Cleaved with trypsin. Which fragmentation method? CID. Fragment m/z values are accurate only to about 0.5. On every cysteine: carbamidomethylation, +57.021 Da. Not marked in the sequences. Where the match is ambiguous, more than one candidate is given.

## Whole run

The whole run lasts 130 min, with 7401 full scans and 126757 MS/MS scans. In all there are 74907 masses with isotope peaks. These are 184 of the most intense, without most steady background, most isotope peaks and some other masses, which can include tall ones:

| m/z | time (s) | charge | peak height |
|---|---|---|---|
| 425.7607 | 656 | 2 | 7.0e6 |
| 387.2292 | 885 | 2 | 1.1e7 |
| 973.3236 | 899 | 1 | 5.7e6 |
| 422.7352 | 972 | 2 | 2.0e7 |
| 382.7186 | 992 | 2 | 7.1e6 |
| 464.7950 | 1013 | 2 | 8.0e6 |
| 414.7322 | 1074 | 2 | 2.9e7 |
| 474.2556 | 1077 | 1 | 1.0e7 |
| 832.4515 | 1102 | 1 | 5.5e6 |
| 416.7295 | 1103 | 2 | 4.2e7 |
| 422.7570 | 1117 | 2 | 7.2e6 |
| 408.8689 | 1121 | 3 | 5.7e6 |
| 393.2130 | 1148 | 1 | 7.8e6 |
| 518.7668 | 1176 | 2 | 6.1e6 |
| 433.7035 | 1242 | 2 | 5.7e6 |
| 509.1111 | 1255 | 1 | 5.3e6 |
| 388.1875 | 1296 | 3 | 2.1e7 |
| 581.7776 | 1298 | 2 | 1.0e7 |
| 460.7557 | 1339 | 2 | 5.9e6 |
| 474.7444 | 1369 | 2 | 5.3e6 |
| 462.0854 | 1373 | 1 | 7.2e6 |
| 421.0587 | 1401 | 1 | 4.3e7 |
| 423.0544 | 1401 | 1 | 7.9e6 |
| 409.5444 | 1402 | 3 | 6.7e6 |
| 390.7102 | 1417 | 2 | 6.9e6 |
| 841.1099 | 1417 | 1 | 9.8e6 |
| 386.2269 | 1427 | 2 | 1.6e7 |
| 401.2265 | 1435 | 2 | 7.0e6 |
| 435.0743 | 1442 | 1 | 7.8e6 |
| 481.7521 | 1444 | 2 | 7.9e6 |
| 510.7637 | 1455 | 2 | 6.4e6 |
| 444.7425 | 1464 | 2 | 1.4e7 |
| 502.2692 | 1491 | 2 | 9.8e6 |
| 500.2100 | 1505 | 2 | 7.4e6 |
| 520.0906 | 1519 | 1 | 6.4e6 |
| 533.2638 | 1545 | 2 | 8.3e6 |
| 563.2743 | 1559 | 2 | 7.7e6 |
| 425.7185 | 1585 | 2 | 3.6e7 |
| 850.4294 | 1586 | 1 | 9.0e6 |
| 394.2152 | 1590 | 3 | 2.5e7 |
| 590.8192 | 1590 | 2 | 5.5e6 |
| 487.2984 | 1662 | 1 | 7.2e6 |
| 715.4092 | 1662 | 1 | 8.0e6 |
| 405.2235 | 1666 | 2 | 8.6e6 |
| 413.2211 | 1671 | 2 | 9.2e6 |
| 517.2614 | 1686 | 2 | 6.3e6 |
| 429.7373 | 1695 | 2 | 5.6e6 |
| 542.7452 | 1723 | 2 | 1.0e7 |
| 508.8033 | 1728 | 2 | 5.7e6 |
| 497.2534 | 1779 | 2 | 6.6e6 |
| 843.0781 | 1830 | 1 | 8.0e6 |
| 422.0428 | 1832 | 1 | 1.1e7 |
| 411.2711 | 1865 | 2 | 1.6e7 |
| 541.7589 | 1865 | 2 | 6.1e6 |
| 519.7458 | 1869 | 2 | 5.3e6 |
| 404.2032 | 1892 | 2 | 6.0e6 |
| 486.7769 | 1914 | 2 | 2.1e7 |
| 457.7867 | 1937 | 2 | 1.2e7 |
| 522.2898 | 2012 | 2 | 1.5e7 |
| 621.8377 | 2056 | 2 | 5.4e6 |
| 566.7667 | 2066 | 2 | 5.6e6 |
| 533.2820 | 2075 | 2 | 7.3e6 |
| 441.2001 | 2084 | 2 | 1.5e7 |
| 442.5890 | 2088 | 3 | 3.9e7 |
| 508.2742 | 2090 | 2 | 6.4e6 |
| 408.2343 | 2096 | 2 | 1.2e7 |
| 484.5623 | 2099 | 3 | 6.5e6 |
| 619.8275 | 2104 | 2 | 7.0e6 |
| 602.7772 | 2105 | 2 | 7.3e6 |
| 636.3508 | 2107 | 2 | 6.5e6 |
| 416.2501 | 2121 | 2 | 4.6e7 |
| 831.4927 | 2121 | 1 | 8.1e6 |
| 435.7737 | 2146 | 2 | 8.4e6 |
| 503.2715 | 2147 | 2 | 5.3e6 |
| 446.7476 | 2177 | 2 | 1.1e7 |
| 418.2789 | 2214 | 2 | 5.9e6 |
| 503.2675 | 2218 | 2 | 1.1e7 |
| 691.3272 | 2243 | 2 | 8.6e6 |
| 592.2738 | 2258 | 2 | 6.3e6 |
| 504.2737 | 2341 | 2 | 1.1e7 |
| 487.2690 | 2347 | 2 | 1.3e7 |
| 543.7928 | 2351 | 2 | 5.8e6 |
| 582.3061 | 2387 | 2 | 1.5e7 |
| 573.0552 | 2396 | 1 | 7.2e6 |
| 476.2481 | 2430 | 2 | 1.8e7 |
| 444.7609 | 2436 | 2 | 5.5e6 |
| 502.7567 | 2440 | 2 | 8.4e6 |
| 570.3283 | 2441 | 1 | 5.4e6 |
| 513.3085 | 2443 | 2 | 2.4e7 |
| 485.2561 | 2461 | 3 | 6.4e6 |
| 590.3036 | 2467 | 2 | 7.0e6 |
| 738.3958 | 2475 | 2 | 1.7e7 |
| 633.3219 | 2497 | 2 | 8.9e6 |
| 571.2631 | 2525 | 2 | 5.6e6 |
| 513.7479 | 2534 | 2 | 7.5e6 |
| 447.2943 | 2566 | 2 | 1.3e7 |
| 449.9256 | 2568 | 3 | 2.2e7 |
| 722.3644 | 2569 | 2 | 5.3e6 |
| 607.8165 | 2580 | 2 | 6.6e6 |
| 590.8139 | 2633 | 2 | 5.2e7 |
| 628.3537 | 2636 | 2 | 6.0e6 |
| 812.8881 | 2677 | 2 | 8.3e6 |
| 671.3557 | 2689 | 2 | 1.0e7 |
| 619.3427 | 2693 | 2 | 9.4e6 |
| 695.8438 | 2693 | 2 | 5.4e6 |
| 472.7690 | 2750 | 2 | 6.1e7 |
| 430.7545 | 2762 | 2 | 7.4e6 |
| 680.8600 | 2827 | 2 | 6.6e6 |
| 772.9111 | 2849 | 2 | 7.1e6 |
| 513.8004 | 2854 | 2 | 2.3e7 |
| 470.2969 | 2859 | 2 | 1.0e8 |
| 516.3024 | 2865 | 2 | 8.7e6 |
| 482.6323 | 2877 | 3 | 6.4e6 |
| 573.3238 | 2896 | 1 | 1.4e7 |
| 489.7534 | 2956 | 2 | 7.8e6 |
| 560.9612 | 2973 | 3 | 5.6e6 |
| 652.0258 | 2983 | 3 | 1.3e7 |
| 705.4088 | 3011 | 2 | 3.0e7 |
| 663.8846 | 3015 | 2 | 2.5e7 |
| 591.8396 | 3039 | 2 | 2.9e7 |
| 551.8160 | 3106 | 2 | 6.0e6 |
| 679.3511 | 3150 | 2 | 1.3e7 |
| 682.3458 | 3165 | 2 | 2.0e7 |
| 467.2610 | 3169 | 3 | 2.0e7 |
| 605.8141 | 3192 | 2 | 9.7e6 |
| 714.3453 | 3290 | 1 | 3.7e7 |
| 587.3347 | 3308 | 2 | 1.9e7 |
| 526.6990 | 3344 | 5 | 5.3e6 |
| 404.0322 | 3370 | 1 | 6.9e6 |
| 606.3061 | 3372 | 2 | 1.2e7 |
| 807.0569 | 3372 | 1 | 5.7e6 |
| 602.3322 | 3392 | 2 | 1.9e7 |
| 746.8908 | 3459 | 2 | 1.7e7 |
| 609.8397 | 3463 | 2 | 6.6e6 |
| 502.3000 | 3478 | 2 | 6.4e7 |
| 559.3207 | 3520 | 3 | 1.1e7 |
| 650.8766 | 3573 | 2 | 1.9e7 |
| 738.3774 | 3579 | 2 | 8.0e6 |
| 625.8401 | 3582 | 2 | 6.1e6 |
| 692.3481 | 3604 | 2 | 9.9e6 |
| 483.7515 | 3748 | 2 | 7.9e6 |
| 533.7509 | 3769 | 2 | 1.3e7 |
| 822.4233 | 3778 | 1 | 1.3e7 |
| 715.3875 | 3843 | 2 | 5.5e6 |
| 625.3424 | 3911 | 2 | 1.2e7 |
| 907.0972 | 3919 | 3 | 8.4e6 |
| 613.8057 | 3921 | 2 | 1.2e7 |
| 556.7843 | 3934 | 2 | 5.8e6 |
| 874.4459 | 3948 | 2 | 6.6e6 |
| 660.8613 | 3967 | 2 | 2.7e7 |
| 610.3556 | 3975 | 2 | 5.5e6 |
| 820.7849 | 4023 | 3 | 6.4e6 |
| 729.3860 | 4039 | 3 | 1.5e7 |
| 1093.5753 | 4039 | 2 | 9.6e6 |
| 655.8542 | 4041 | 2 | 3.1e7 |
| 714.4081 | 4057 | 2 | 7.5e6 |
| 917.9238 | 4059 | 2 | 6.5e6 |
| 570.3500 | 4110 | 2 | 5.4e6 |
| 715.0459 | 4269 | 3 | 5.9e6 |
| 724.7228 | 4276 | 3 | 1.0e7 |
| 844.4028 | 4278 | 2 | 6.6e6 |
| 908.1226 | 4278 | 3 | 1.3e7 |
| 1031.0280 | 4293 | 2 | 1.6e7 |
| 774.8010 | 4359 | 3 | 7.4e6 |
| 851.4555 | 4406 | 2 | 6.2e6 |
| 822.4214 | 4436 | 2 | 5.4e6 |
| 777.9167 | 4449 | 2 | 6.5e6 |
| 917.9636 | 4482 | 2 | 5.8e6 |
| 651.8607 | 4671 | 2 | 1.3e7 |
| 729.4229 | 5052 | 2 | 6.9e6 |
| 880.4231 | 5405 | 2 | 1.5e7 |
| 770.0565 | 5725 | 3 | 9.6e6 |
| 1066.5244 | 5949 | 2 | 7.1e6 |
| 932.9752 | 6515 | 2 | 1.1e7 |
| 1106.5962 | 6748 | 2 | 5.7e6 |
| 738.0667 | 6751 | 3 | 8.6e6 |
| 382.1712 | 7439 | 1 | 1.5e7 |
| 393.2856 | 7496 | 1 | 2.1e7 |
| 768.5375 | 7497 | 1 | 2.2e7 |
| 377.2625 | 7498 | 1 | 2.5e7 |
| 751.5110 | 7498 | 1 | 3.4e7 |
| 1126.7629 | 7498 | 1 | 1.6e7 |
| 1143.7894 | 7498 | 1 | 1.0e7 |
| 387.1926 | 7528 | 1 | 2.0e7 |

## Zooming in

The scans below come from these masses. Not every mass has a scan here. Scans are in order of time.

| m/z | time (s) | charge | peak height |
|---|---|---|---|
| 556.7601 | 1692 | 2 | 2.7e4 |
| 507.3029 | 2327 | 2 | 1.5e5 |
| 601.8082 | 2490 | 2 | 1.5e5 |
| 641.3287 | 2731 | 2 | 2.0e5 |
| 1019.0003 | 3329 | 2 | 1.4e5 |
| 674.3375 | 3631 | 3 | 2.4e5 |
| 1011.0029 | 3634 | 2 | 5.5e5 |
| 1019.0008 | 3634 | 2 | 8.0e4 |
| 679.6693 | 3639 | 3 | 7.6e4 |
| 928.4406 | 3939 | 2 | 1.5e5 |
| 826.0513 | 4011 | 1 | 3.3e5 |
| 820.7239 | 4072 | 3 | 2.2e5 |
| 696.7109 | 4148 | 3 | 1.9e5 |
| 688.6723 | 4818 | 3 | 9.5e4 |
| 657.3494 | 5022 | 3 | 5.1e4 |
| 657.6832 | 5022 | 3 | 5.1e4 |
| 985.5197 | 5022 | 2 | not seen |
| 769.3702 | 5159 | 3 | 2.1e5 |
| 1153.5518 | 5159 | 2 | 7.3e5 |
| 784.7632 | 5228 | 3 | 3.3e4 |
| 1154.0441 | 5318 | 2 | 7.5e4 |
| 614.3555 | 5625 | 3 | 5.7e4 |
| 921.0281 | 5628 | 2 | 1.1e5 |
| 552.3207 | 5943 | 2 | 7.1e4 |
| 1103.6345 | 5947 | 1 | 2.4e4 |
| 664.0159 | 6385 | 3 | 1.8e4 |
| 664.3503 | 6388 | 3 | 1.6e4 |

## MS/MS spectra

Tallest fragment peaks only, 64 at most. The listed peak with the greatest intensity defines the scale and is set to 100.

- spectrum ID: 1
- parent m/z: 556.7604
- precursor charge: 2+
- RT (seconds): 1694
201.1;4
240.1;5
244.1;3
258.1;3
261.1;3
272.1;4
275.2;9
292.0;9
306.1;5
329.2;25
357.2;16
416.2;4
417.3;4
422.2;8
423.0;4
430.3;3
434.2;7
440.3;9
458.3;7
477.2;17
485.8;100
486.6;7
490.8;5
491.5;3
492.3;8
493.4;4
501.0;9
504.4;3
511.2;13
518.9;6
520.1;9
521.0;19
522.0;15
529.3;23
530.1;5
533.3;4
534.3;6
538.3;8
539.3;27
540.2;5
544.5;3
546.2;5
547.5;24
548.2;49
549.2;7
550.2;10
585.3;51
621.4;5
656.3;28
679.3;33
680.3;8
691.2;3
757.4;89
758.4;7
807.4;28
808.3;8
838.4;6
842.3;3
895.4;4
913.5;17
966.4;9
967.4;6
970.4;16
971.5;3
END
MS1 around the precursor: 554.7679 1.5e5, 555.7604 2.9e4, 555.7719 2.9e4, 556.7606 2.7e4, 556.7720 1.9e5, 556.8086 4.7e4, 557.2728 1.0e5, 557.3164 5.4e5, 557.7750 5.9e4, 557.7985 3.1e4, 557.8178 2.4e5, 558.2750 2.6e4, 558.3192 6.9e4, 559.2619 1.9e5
Annotation:
548.2,prec-H2O++
807.4,y7+
966.4,b9+
492.3,b5+
808.3,y7+ M+1
967.4,b9+ M+1
621.4,y5+
306.1,b3+
261.1,y2+
244.1,y2-NH3+
Candidate: TGFEGRM(ox)GNK (prob. 20%) / GYAAAASSGAMR (prob. 15%)
More than one sequence is compatible with the scan.

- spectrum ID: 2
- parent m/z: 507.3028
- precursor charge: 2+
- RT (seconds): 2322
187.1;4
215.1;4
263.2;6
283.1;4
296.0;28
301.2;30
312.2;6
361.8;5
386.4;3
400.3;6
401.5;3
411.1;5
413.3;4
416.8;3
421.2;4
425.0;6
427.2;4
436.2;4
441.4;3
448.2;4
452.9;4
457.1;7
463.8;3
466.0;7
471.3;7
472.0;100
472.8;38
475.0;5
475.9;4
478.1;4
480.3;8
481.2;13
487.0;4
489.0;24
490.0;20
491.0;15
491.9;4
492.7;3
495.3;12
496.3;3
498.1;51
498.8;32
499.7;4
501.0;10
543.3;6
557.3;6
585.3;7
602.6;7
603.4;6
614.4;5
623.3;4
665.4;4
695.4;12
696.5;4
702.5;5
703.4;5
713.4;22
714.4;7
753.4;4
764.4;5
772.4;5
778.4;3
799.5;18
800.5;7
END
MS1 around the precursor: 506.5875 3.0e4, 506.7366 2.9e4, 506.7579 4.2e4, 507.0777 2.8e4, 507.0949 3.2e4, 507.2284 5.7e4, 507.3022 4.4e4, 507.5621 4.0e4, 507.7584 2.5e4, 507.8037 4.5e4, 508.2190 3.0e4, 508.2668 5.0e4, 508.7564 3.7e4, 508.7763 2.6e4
Annotation:
498.1,prec-H2O++
301.2,y3+
713.4,b7+
799.5,y8+
695.4,b7-H2O+
585.3,y6+
800.5,y8+ M+1
714.4,b7+ M+1
557.3,b5+
614.4,b6+
215.1,b2+
283.1,y3-H2O+
Candidate: TLTLQGVPGK (prob. 80%)

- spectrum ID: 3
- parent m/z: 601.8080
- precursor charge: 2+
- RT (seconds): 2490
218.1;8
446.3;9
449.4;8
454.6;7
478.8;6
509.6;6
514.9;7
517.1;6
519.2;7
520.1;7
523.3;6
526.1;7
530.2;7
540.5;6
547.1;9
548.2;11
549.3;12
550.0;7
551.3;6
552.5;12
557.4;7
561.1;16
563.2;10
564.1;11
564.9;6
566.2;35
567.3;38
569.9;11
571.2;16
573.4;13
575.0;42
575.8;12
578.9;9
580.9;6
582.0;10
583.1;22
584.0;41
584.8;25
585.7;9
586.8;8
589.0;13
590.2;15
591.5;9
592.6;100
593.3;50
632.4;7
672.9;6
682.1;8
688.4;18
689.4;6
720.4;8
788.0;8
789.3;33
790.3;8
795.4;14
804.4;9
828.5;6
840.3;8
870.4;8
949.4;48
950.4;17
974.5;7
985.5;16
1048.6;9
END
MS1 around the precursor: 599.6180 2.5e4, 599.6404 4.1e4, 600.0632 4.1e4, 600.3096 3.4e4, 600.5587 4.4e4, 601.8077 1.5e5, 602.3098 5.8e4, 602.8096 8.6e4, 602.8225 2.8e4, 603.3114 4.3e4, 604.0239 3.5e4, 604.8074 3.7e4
Annotation:
592.6,prec-H2O++
949.4,y8+
575.0,y5+
789.3,y7+
688.4,y6+
950.4,y8+ M+1
985.5,b9+
573.4,y10++
575.8,y5+ M+1
446.3,y4+
1048.6,y9+
870.4,b8+
218.1,y2+
790.3,y7+ M+1
689.4,y6+ M+1
Candidate: GPVCTIELDAK (prob. 99%)

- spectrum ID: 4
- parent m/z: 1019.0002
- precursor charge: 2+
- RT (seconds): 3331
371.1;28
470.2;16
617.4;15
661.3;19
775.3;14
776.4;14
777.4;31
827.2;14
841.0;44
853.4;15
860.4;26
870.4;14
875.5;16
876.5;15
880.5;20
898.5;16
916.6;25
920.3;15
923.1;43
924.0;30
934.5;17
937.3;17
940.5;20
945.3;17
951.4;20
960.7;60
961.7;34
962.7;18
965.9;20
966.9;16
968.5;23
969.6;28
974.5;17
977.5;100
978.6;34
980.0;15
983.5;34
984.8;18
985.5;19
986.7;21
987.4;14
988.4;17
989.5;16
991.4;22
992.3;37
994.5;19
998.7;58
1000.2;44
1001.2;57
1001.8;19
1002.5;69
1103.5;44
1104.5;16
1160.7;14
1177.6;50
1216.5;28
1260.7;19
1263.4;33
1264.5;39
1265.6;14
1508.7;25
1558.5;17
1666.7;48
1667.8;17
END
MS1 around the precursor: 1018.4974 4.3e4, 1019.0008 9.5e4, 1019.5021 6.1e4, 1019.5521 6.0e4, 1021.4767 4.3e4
Annotation:
1177.6,b10+
1666.7,b15+
1103.5,y10+
1216.5,y11+
371.1,y3+
860.4,y8+
916.6,b8-H2O+
1508.7,y13+
968.5,y17++
934.5,b8+
1667.8,b15+ M+1
470.2,y4+
1104.5,y10+ M+1
617.4,y5+
Candidate: TQVTVEYLNEDGAM(ox)VPVR (prob. 99%)

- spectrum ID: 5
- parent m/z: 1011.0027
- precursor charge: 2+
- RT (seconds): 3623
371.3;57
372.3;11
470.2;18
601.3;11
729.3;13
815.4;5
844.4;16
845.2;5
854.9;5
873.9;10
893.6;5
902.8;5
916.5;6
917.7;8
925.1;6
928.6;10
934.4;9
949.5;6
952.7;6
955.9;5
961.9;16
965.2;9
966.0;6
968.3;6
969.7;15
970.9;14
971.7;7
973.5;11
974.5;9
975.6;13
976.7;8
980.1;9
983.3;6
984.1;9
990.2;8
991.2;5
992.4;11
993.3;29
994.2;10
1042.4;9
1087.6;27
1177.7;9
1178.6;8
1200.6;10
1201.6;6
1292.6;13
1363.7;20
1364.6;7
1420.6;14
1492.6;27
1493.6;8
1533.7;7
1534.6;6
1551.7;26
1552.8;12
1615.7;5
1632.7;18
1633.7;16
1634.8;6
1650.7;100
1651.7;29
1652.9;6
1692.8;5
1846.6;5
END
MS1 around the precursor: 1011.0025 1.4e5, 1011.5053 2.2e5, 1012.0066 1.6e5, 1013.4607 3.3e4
Against scan 4, the neutral mass is about 15.99 Da lighter. Shared peaks include scan 4's b8+, b10+, y3+ and y4+. Moved by the same mass: that scan's b15+ to 1650.7, y5+ to 601.3, y8+ to 844.4, y10+ to 1087.6, y11+ to 1200.6.
Annotation:
1650.7,b15+
371.3,y3+
1651.7,b15+ M+1
1492.6,y13+
1087.6,y10+
1551.7,b14+
1363.7,y12+
1632.7,b15-H2O+
470.2,y4+
844.4,y8+
1420.6,b13+
729.3,y7+
1292.6,b11+
1552.8,b14+ M+1
372.3,y3+ M+1
601.3,y5+
973.5,y9+
1200.6,y11+
934.4,b8+
1177.7,b10+
1178.6,b10+ M+1
1493.6,y13+ M+1
1533.7,b14-H2O+
1364.6,y12+ M+1
916.5,b8-H2O+
1201.6,y11+ M+1
1692.8,y15+
Candidate: TQVTVEYLNEDGAMVPVR (prob. 99%)

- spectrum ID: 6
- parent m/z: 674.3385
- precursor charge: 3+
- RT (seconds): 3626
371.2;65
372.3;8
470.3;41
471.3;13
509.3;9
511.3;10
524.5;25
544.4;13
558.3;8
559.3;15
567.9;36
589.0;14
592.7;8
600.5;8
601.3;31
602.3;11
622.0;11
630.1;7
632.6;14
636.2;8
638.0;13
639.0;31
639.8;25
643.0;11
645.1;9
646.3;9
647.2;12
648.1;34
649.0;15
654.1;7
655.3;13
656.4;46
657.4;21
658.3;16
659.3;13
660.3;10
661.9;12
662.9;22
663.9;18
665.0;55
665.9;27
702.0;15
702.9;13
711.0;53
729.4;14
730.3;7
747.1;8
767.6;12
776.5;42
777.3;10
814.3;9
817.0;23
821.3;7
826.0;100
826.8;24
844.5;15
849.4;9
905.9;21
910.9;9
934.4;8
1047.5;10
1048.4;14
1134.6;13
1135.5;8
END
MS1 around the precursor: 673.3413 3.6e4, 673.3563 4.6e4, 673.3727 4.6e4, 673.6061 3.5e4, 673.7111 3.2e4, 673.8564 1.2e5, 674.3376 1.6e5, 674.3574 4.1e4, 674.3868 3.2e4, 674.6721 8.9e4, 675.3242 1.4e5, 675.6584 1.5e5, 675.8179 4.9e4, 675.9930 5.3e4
Same neutral mass as scan 5, in a different charge state and at about the same time. Shared peaks include that scan's b8+, y3+, y4+, y5+, y7+ and y8+.
Annotation:
826.0,b15++
371.2,y3+
711.0,b13++
776.5,b14++
470.3,y4+
601.3,y5+
817.0,b15-H2O++
844.5,y8+
1048.4,b9+
729.4,y7+
544.4,y10++
471.3,y4+ M+1
602.3,y5+ M+1
511.3,b5-H2O+
372.3,y3+ M+1
747.1,y13++
934.4,b8+
821.3,b7+
730.3,y7+ M+1
Candidate: TQVTVEYLNEDGAMVPVR (prob. 99%)

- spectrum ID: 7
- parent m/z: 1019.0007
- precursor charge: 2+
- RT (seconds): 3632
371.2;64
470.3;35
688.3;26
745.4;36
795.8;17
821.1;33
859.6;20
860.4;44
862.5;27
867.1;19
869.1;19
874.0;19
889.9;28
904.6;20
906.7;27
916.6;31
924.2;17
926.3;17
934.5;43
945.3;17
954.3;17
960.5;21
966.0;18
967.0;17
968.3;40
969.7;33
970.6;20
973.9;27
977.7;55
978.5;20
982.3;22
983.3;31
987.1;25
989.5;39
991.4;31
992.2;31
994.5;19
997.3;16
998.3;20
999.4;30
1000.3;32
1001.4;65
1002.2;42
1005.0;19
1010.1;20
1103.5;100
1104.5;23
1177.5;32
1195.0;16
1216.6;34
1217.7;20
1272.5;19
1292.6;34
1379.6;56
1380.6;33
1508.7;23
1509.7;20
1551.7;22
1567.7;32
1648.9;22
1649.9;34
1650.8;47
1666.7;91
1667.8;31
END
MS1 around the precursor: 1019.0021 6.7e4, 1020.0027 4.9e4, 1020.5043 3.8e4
Same precursor as scan 4, but 5 min later. The peaks in common include scan 4's b10+, b15+, y3+, y4+, y8+, y10+, y11+ and y13+.
Annotation:
1103.5,y10+
1666.7,b15+
371.2,y3+
1379.6,y12+
860.4,y8+
934.5,b8+
989.5,y9+
745.4,y7+
470.3,y4+
1292.6,b11+
1216.6,y11+
1380.6,y12+ M+1
1177.5,b10+
1567.7,b14+
1667.8,b15+ M+1
688.3,y6+
1104.5,y10+ M+1
1508.7,y13+
1217.7,y11+ M+1
1509.7,y13+ M+1
904.6,y16++
1010.1,prec-H2O++
Candidate: TQVTVEYLNEDGAM(ox)VPVR (prob. 99%)

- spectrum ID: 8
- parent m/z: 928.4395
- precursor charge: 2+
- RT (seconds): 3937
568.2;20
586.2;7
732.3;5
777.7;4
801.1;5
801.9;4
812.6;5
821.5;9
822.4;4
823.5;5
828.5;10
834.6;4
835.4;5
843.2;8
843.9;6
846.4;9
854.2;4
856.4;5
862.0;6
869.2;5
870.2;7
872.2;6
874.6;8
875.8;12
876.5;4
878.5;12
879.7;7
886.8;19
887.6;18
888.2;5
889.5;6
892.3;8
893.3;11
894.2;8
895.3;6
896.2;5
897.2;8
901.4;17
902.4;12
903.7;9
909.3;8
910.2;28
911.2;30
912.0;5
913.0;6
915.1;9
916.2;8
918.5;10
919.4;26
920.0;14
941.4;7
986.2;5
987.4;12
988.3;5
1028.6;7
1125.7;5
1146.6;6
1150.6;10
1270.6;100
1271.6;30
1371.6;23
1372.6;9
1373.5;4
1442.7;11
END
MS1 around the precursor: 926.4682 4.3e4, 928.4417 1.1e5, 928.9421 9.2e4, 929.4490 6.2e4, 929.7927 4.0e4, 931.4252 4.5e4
Annotation:
1270.6,y10+
1271.6,y10+ M+1
919.4,prec-H2O++
1371.6,y11+
568.2,b6-H2O+
1442.7,y12+
828.5,y6+
821.5,y14++
1372.6,y11+ M+1
586.2,b6+
941.4,y7+
1028.6,b10+
Candidate: VDAQATPTMLNCLMYK (prob. 90%)

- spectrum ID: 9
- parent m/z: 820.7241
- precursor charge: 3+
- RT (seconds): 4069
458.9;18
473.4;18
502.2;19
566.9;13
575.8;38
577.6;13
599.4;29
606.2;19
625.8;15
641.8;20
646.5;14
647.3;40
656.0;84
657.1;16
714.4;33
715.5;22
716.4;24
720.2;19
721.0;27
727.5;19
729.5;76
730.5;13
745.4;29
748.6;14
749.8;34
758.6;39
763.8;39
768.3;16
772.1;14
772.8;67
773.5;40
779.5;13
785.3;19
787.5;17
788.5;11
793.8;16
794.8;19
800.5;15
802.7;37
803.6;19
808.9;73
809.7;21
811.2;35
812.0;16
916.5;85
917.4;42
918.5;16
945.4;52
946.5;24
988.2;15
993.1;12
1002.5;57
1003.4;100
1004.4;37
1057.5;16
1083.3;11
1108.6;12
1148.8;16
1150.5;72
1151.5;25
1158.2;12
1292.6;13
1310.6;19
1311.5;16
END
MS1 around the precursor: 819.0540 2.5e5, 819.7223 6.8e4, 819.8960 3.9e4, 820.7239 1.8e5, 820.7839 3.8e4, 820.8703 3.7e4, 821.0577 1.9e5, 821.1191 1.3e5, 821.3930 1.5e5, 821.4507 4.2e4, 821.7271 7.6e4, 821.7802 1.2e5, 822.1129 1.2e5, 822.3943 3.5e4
Annotation:
1003.4,y9+
916.5,y8+
656.0,b12++
729.5,b13++
1150.5,y10+
772.8,b14++
917.4,y8+ M+1
1004.4,y9+ M+1
1151.5,y10+ M+1
502.2,b5+
1310.6,b12+
606.2,b11++
458.9,y8++
1057.5,b19++
1311.5,b12+ M+1
625.8,y11++
1292.6,b12-H2O+
Candidate: ETAEAICHEIGVFSPDEDISLK (prob. 90%)

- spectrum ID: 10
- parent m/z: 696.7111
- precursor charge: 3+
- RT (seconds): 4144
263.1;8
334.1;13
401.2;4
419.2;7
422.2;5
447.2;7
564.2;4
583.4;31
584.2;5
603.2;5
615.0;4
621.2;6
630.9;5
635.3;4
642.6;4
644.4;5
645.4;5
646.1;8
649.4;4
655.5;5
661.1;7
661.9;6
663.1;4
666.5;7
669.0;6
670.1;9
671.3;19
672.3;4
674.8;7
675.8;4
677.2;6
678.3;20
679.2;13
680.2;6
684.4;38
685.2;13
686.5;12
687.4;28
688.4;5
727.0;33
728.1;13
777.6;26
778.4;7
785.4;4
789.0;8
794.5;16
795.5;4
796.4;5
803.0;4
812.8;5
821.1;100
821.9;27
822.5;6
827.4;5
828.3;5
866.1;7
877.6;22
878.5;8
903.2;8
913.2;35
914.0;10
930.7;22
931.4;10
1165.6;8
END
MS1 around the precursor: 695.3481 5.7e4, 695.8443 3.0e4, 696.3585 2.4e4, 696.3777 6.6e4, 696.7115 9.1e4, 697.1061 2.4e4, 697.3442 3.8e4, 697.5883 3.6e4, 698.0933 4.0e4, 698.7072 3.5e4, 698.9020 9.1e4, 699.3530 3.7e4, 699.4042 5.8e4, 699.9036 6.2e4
Annotation:
821.1,y15++
913.2,y17++
727.0,y13++
583.4,y5-NH3+
777.6,y14++
877.6,y16++
678.3,y12++
334.1,b3+
263.1,b2+
447.2,b4+
644.4,b12++
584.2,y5-NH3+ M+1
635.3,b6+
Candidate: FDALSTPVNWGVSIVPEKK picked at isotope +1 (prob. 90%)

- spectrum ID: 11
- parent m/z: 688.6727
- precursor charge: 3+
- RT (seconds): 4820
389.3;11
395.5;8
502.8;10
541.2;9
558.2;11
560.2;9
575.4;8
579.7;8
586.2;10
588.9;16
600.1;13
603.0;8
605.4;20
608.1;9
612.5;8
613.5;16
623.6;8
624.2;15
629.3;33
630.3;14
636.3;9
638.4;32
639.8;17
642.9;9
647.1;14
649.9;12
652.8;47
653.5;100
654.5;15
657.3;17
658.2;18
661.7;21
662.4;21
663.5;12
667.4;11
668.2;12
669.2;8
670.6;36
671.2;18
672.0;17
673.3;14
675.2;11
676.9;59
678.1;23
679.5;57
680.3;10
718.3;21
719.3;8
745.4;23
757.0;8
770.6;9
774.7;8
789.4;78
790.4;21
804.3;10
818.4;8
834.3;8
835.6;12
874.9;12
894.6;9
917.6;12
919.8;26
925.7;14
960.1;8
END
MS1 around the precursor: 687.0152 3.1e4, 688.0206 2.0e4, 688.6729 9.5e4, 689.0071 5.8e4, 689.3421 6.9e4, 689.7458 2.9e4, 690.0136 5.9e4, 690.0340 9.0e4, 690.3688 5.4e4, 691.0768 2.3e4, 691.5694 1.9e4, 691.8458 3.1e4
Annotation:
789.4,y7+
629.3,b11-H2O++
638.4,b11++
745.4,b13++
790.4,y7+ M+1
588.9,b10++
925.7,y16++
389.3,y3+
586.2,b5+
575.4,y5+
395.5,y7++
Candidate: VDEIEKEMDSVVDSVIEK (prob. 90%)

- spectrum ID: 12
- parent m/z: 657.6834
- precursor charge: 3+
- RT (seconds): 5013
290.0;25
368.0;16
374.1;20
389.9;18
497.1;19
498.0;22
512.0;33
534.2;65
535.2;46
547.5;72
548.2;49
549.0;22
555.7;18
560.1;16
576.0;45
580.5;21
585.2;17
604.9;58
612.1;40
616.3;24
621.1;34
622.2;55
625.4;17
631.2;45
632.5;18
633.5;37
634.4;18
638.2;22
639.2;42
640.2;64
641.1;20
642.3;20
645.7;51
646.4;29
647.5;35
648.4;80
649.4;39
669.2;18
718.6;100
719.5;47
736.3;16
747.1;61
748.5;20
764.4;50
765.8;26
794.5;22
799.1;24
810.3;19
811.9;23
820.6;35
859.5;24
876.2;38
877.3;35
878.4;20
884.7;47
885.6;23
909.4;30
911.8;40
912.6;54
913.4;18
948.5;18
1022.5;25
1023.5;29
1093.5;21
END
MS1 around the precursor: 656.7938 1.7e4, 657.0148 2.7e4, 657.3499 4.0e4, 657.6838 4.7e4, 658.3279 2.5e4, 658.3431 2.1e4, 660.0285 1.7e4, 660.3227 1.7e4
Annotation:
718.6,b13++
547.5,b10++
534.2,y4+
747.1,y6+
911.8,b16++
612.1,b11++
876.2,y7+
633.5,y5+
512.0,b9++
909.4,b8+
765.8,y13++
1022.5,b9+
794.5,b7+
1093.5,b10+
374.1,y3+
634.4,y5+ M+1
669.2,b12++
Candidate: VPEIEIIDIAENVCNLK picked at isotope +2 (prob. 90%)

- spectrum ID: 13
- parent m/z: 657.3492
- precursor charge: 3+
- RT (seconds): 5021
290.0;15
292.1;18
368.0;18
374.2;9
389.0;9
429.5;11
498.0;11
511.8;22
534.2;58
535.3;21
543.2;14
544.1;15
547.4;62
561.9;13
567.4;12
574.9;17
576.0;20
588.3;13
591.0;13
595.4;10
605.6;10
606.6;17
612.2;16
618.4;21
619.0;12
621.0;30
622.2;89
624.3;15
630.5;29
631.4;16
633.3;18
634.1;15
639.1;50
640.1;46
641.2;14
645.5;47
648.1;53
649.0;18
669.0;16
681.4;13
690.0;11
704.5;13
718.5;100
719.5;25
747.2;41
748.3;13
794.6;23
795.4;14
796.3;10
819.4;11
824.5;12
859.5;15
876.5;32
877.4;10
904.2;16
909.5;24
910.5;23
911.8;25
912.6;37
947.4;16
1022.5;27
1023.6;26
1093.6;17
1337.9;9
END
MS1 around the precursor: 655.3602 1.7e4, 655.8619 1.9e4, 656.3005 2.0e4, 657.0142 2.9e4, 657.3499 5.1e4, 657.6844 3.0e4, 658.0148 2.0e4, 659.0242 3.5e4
Annotation:
718.5,b13++
547.4,b10++
534.2,y4+
747.2,y6+
876.5,y7+
1022.5,b9+
909.5,b8+
794.6,b7+
511.8,b9++
535.3,y4+ M+1
633.3,y5+
1093.6,b10+
947.4,y8+
669.0,b12++
795.4,b7+ M+1
681.4,b6+
588.3,y10++
748.3,y6+ M+1
877.4,y7+ M+1
374.2,y3+
Candidate: VPEIEIIDIAENVCNLK picked at isotope +1 (prob. 99%)

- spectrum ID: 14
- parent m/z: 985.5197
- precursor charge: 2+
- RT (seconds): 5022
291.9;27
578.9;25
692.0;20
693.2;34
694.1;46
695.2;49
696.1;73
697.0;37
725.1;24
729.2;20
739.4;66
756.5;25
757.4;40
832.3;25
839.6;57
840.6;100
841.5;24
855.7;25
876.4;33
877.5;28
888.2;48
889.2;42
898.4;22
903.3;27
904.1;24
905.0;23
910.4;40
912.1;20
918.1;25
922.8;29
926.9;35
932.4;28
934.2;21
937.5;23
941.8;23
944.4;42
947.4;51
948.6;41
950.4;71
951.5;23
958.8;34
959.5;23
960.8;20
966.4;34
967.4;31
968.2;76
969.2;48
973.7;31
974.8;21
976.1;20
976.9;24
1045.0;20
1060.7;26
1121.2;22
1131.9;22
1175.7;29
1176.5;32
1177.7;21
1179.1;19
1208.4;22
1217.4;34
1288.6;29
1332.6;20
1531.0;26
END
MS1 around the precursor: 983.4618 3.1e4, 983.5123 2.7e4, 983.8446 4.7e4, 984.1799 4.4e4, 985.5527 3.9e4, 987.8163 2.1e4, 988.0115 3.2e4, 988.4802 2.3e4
Annotation:
947.4,y8+
876.4,y7+
1175.7,y10+
1288.6,y11+
1060.7,y9+
1531.0,y13+
976.1,prec-H2O++
Candidate: VPEIEIIDIAENVCNLK picked at isotope +1 (prob. 70%)

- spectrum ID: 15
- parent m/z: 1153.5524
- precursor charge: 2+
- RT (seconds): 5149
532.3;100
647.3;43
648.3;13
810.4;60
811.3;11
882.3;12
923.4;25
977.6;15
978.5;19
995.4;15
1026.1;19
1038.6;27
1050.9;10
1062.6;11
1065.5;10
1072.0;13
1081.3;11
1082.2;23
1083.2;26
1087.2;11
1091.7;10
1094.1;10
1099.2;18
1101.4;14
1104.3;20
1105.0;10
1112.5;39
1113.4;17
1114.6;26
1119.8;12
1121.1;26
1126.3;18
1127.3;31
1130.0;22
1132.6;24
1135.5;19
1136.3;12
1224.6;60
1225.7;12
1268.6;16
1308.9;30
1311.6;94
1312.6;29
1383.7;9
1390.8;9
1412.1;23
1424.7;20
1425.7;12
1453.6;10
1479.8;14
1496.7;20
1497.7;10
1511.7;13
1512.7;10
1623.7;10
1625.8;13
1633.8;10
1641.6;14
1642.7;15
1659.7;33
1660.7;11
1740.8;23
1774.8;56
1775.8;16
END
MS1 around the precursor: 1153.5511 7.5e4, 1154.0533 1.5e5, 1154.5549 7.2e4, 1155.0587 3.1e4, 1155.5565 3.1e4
Annotation:
532.3,y4+
1311.6,y11+
810.4,y6+
1224.6,y10+
1774.8,b16+
647.3,y5+
1659.7,b15+
1312.6,y11+ M+1
1038.6,y8+
923.4,y7+
1740.8,y15+
1424.7,y12+
1496.7,b14+
978.5,b9-NH3+
1026.1,y17++
1268.6,b12+
1775.8,b16+ M+1
995.4,b9+
1641.6,b15-H2O+
648.3,y5+ M+1
1625.8,y14+
1511.7,y13+
1225.7,y10+ M+1
1425.7,y12+ M+1
882.3,b8+
811.3,y6+ M+1
1660.7,b15+ M+1
1497.7,b14+ M+1
1512.7,y13+ M+1
1065.5,b10-NH3+
1383.7,b13+
Candidate: AALFYDNSLSGEDIYDPFLR (prob. 99%)

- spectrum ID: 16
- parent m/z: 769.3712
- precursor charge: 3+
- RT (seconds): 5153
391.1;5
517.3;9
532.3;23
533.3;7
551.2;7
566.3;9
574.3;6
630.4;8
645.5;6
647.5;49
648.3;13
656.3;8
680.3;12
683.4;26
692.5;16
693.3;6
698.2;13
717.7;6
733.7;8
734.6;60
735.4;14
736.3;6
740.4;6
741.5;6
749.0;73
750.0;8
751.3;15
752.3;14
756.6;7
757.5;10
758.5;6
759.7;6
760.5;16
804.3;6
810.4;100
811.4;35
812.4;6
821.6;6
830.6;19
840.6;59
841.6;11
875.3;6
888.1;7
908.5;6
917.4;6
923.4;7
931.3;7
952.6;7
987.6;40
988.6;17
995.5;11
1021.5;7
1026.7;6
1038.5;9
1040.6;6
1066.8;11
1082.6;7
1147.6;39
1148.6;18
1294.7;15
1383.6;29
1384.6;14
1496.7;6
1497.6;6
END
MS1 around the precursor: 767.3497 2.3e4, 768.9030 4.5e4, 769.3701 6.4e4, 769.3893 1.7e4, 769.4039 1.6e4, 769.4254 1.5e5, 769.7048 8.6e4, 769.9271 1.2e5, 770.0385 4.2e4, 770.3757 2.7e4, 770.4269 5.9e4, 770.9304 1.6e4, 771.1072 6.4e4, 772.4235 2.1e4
Same neutral mass as scan 15, in a different charge state and at about the same time. Shared peaks include that scan's b9+, b13+, b14+, y4+, y5+, y6+, y7+ and y8+.
Annotation:
810.4,y6+
749.0,b14++
647.5,y5+
811.4,y6+ M+1
1383.6,b13+
683.4,b13-H2O++
532.3,y4+
830.6,b15++
692.5,b13++
1384.6,b13+ M+1
648.3,y5+ M+1
995.5,b9+
1066.8,b19++
1038.5,y8+
566.3,b5+
656.3,y11++
630.4,y5-NH3+
888.1,b16++
952.6,y16++
1021.5,y8-NH3+
923.4,y7+
756.6,y13++
533.3,y4+ M+1
1496.7,b14+
1497.6,b14+ M+1
Candidate: AALFYDNSLSGEDIYDPFLR (prob. 99%)

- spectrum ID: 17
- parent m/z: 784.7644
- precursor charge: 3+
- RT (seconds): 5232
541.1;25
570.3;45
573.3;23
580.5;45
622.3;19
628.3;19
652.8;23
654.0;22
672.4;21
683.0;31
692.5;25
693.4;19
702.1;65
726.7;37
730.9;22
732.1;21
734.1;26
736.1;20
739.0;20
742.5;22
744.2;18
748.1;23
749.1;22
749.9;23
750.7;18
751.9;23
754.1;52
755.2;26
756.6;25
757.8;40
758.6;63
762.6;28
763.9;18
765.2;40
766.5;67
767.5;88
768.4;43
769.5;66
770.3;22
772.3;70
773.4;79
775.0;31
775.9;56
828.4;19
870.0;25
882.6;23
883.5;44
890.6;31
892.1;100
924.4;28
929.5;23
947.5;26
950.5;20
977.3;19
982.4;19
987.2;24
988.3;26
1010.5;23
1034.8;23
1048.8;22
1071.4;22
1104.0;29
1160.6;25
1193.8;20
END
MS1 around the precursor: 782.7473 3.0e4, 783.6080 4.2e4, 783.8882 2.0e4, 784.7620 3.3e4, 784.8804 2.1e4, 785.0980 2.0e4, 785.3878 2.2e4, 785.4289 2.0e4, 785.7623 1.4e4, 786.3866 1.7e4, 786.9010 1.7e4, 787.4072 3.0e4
Annotation:
892.1,y17++
766.5,b16-H2O++
702.1,y13++
758.6,y14++
775.9,b16++
570.3,b6+
580.5,y10++
890.6,b18++
573.3,y5+
672.4,y6+
950.5,b10+
1193.8,b13+
Candidate: VGSVNIPLGLVGSPMQMVLQNAK (prob. 55%)

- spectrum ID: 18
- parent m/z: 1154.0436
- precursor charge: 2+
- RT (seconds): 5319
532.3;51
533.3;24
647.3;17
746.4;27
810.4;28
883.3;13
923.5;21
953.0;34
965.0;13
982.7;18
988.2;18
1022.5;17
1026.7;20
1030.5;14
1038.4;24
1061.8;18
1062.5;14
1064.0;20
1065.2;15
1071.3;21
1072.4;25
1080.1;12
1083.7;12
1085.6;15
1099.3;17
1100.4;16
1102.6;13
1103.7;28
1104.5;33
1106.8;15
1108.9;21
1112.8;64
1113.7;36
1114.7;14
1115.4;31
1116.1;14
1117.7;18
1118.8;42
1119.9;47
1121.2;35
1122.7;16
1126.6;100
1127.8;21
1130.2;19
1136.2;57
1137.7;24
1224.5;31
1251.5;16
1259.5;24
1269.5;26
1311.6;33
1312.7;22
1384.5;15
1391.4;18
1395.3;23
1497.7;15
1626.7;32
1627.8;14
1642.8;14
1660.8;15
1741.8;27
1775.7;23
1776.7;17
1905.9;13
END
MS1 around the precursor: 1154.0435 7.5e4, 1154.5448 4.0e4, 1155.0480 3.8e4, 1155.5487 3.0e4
Compared with scan 16, this peptide measures about 0.98 Da heavier. Recurring here: scan 16's y4+, y5+, y6+, y7+, y8+ and y16++.
Annotation:
532.3,y4+
1118.8,y19++
953.0,y16++
1311.6,y11+
1626.7,y14+
1224.5,y10+
810.4,y6+
1741.8,y15+
1269.5,b12+
1038.4,y8+
533.3,y4+ M+1
1775.7,b16+
1312.7,y11+ M+1
923.5,y7+
1026.7,y17++
1776.7,b16+ M+1
647.3,y5+
1251.5,b12-H2O+
1497.7,b14+
1660.8,b15+
1384.5,b13+
1627.8,y14+ M+1
1642.8,b15-H2O+
883.3,b8+
Candidate: AALFYDN(deam)SLSGEDIYDPFLR (prob. 95%)

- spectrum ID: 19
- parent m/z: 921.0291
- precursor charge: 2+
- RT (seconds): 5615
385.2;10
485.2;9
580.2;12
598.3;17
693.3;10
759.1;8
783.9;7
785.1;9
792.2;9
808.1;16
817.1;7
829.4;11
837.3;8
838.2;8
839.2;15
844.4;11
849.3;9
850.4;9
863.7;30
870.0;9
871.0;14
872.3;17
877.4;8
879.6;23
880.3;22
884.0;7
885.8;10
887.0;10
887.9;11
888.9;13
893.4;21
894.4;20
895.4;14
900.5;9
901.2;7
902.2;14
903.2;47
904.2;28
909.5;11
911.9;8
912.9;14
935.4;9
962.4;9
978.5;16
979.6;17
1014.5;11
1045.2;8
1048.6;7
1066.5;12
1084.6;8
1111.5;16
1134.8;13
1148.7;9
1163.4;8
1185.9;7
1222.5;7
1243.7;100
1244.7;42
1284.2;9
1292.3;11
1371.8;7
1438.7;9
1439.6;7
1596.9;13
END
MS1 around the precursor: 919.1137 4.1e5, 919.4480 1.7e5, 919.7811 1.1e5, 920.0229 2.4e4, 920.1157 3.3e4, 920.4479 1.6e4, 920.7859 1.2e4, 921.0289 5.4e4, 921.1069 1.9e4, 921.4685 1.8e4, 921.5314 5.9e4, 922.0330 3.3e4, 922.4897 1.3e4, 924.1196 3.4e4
Annotation:
1243.7,y11+
1244.7,y11+ M+1
863.7,y7+
879.6,b10+
598.3,b7+
978.5,b11+
808.1,y16++
1596.9,y16-H2O+
580.2,b7-H2O+
693.3,y5+
385.2,a4+
792.2,y6+
962.4,y8+
1148.7,b13+
911.9,prec-H2O++
1371.8,y13+
Candidate: IIVSGGAPLAVAVEEFLR (prob. 90%)

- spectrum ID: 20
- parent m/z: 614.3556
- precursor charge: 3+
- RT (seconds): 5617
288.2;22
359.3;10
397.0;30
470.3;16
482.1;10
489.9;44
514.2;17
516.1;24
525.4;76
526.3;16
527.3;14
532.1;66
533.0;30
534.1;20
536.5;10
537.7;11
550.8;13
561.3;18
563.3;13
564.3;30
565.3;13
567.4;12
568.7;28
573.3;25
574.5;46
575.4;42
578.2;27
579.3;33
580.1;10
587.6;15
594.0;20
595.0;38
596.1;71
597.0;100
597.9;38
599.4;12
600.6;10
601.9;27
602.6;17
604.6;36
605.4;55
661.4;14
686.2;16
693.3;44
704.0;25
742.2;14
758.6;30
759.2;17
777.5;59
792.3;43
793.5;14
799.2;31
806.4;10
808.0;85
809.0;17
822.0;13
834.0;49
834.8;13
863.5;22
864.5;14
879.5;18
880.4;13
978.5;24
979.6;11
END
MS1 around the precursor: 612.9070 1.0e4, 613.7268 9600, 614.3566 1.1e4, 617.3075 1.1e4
Same neutral mass as scan 19, at another charge and at about the same time. The peaks in common include that scan's b10+, b11+, y5+, y6+, y7+ and y16++.
Annotation:
808.0,y16++
525.4,b12++
777.5,b16++
834.0,b17++
489.9,b11++
693.3,y5+
792.3,y6+
564.3,y4+
758.6,y15++
704.0,b15++
978.5,b11+
863.5,y7+
288.2,y2+
879.5,b10+
470.3,b5+
793.5,y6+ M+1
565.3,y4+ M+1
979.6,b11+ M+1
Candidate: IIVSGGAPLAVAVEEFLR (prob. 99%)

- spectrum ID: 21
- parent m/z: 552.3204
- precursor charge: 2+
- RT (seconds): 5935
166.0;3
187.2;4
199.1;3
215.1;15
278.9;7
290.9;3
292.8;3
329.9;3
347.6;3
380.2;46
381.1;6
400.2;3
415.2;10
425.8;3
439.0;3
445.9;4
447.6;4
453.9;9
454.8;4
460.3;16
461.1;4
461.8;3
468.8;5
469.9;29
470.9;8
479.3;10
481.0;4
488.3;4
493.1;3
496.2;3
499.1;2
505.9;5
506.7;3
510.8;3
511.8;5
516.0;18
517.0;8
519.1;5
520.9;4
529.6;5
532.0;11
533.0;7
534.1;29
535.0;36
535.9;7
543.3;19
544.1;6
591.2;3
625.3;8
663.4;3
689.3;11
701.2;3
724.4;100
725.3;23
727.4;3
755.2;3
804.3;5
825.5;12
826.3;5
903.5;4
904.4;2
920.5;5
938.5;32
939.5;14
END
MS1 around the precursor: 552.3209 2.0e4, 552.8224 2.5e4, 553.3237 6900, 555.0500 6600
Annotation:
724.4,b7+
380.2,y3+
938.5,b9+
725.3,b7+ M+1
543.3,prec-H2O++
939.5,b9+ M+1
825.5,b8+
689.3,y6+
479.3,y4+
415.2,b4+
625.3,b6+
381.1,y3+ M+1
920.5,b9-H2O+
826.3,b8+ M+1
903.5,y8+
166.0,y1+
904.4,y8+ M+1
Candidate: SLVDPLVTLF (prob. 99%)

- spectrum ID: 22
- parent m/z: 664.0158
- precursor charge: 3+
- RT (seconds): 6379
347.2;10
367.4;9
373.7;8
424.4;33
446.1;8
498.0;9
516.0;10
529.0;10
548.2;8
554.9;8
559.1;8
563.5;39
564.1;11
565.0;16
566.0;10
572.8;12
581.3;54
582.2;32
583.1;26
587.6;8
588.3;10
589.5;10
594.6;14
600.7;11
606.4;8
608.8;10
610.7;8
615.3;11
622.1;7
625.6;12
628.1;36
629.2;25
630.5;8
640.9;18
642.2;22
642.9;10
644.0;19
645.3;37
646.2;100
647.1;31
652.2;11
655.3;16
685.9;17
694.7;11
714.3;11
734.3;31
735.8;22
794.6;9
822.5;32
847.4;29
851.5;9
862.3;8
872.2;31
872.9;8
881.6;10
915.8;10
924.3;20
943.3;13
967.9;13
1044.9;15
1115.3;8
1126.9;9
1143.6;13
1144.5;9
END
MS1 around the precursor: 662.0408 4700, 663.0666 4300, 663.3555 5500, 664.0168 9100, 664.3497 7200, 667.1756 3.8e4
Annotation:
581.3,y10++
563.5,b11-H2O++
424.4,y7++
822.5,b15++
872.2,b16++
734.3,y6+
847.4,y7+
1143.6,b11+
943.3,b9+
347.2,y3+
1144.5,b11+ M+1
630.5,y11++
Candidate: AAADLECVLTVICNLVTK (prob. 90%)

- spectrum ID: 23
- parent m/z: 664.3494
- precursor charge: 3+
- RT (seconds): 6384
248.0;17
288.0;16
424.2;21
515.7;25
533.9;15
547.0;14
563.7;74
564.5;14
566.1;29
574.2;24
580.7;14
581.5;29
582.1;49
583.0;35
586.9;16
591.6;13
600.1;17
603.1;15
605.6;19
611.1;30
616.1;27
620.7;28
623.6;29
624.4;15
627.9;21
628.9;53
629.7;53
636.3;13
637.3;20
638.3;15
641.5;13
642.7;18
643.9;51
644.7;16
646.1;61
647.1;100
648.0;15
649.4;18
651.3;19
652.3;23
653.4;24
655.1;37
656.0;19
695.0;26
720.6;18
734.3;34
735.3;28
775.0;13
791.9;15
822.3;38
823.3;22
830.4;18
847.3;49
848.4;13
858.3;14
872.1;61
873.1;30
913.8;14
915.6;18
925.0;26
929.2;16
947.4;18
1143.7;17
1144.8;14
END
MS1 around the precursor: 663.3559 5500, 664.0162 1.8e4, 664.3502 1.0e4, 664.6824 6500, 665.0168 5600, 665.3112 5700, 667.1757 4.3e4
Annotation:
872.1,b16++
628.9,b12++
847.3,y7+
822.3,b15++
734.3,y6+
574.2,y5+
424.2,b5-H2O+ or y7++
830.4,b8+
248.0,y2+
1143.7,b11+
1144.8,b11+ M+1
775.0,y13++
848.4,y7+ M+1
Candidate: AAADLECVLTVICNLVTK picked at isotope +1 (prob. 75%)

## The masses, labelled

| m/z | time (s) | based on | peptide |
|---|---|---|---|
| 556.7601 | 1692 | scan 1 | TGFEGRM(ox)GNK (only a guess) |
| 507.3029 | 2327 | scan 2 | TLTLQGVPGK (uncertain) |
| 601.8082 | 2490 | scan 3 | GPVCTIELDAK |
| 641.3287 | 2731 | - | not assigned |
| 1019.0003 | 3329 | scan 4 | TQVTVEYLNEDGAM(ox)VPVR |
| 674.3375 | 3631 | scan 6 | TQVTVEYLNEDGAMVPVR |
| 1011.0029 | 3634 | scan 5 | TQVTVEYLNEDGAMVPVR |
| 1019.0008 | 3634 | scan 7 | TQVTVEYLNEDGAM(ox)VPVR |
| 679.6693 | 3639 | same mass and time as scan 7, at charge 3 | TQVTVEYLNEDGAM(ox)VPVR |
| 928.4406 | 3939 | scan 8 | VDAQATPTMLNCLMYK |
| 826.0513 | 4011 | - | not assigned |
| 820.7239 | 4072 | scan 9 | ETAEAICHEIGVFSPDEDISLK |
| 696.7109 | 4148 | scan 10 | FDALSTPVNWGVSIVPEKK picked at isotope +1 |
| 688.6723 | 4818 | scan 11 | VDEIEKEMDSVVDSVIEK |
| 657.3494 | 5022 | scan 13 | VPEIEIIDIAENVCNLK picked at isotope +1 |
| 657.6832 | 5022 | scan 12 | VPEIEIIDIAENVCNLK picked at isotope +2 |
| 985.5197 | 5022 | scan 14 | VPEIEIIDIAENVCNLK picked at isotope +1 (uncertain) |
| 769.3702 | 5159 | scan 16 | AALFYDNSLSGEDIYDPFLR |
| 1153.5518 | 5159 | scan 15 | AALFYDNSLSGEDIYDPFLR |
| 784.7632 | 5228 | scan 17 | VGSVNIPLGLVGSPMQMVLQNAK (uncertain) |
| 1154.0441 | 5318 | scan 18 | AALFYDN(deam)SLSGEDIYDPFLR |
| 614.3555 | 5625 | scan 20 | IIVSGGAPLAVAVEEFLR |
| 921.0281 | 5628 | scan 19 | IIVSGGAPLAVAVEEFLR |
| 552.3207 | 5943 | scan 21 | SLVDPLVTLF |
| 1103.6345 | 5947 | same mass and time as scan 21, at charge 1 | SLVDPLVTLF |
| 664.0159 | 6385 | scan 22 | AAADLECVLTVICNLVTK |
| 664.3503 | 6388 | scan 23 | AAADLECVLTVICNLVTK picked at isotope +1 (uncertain) |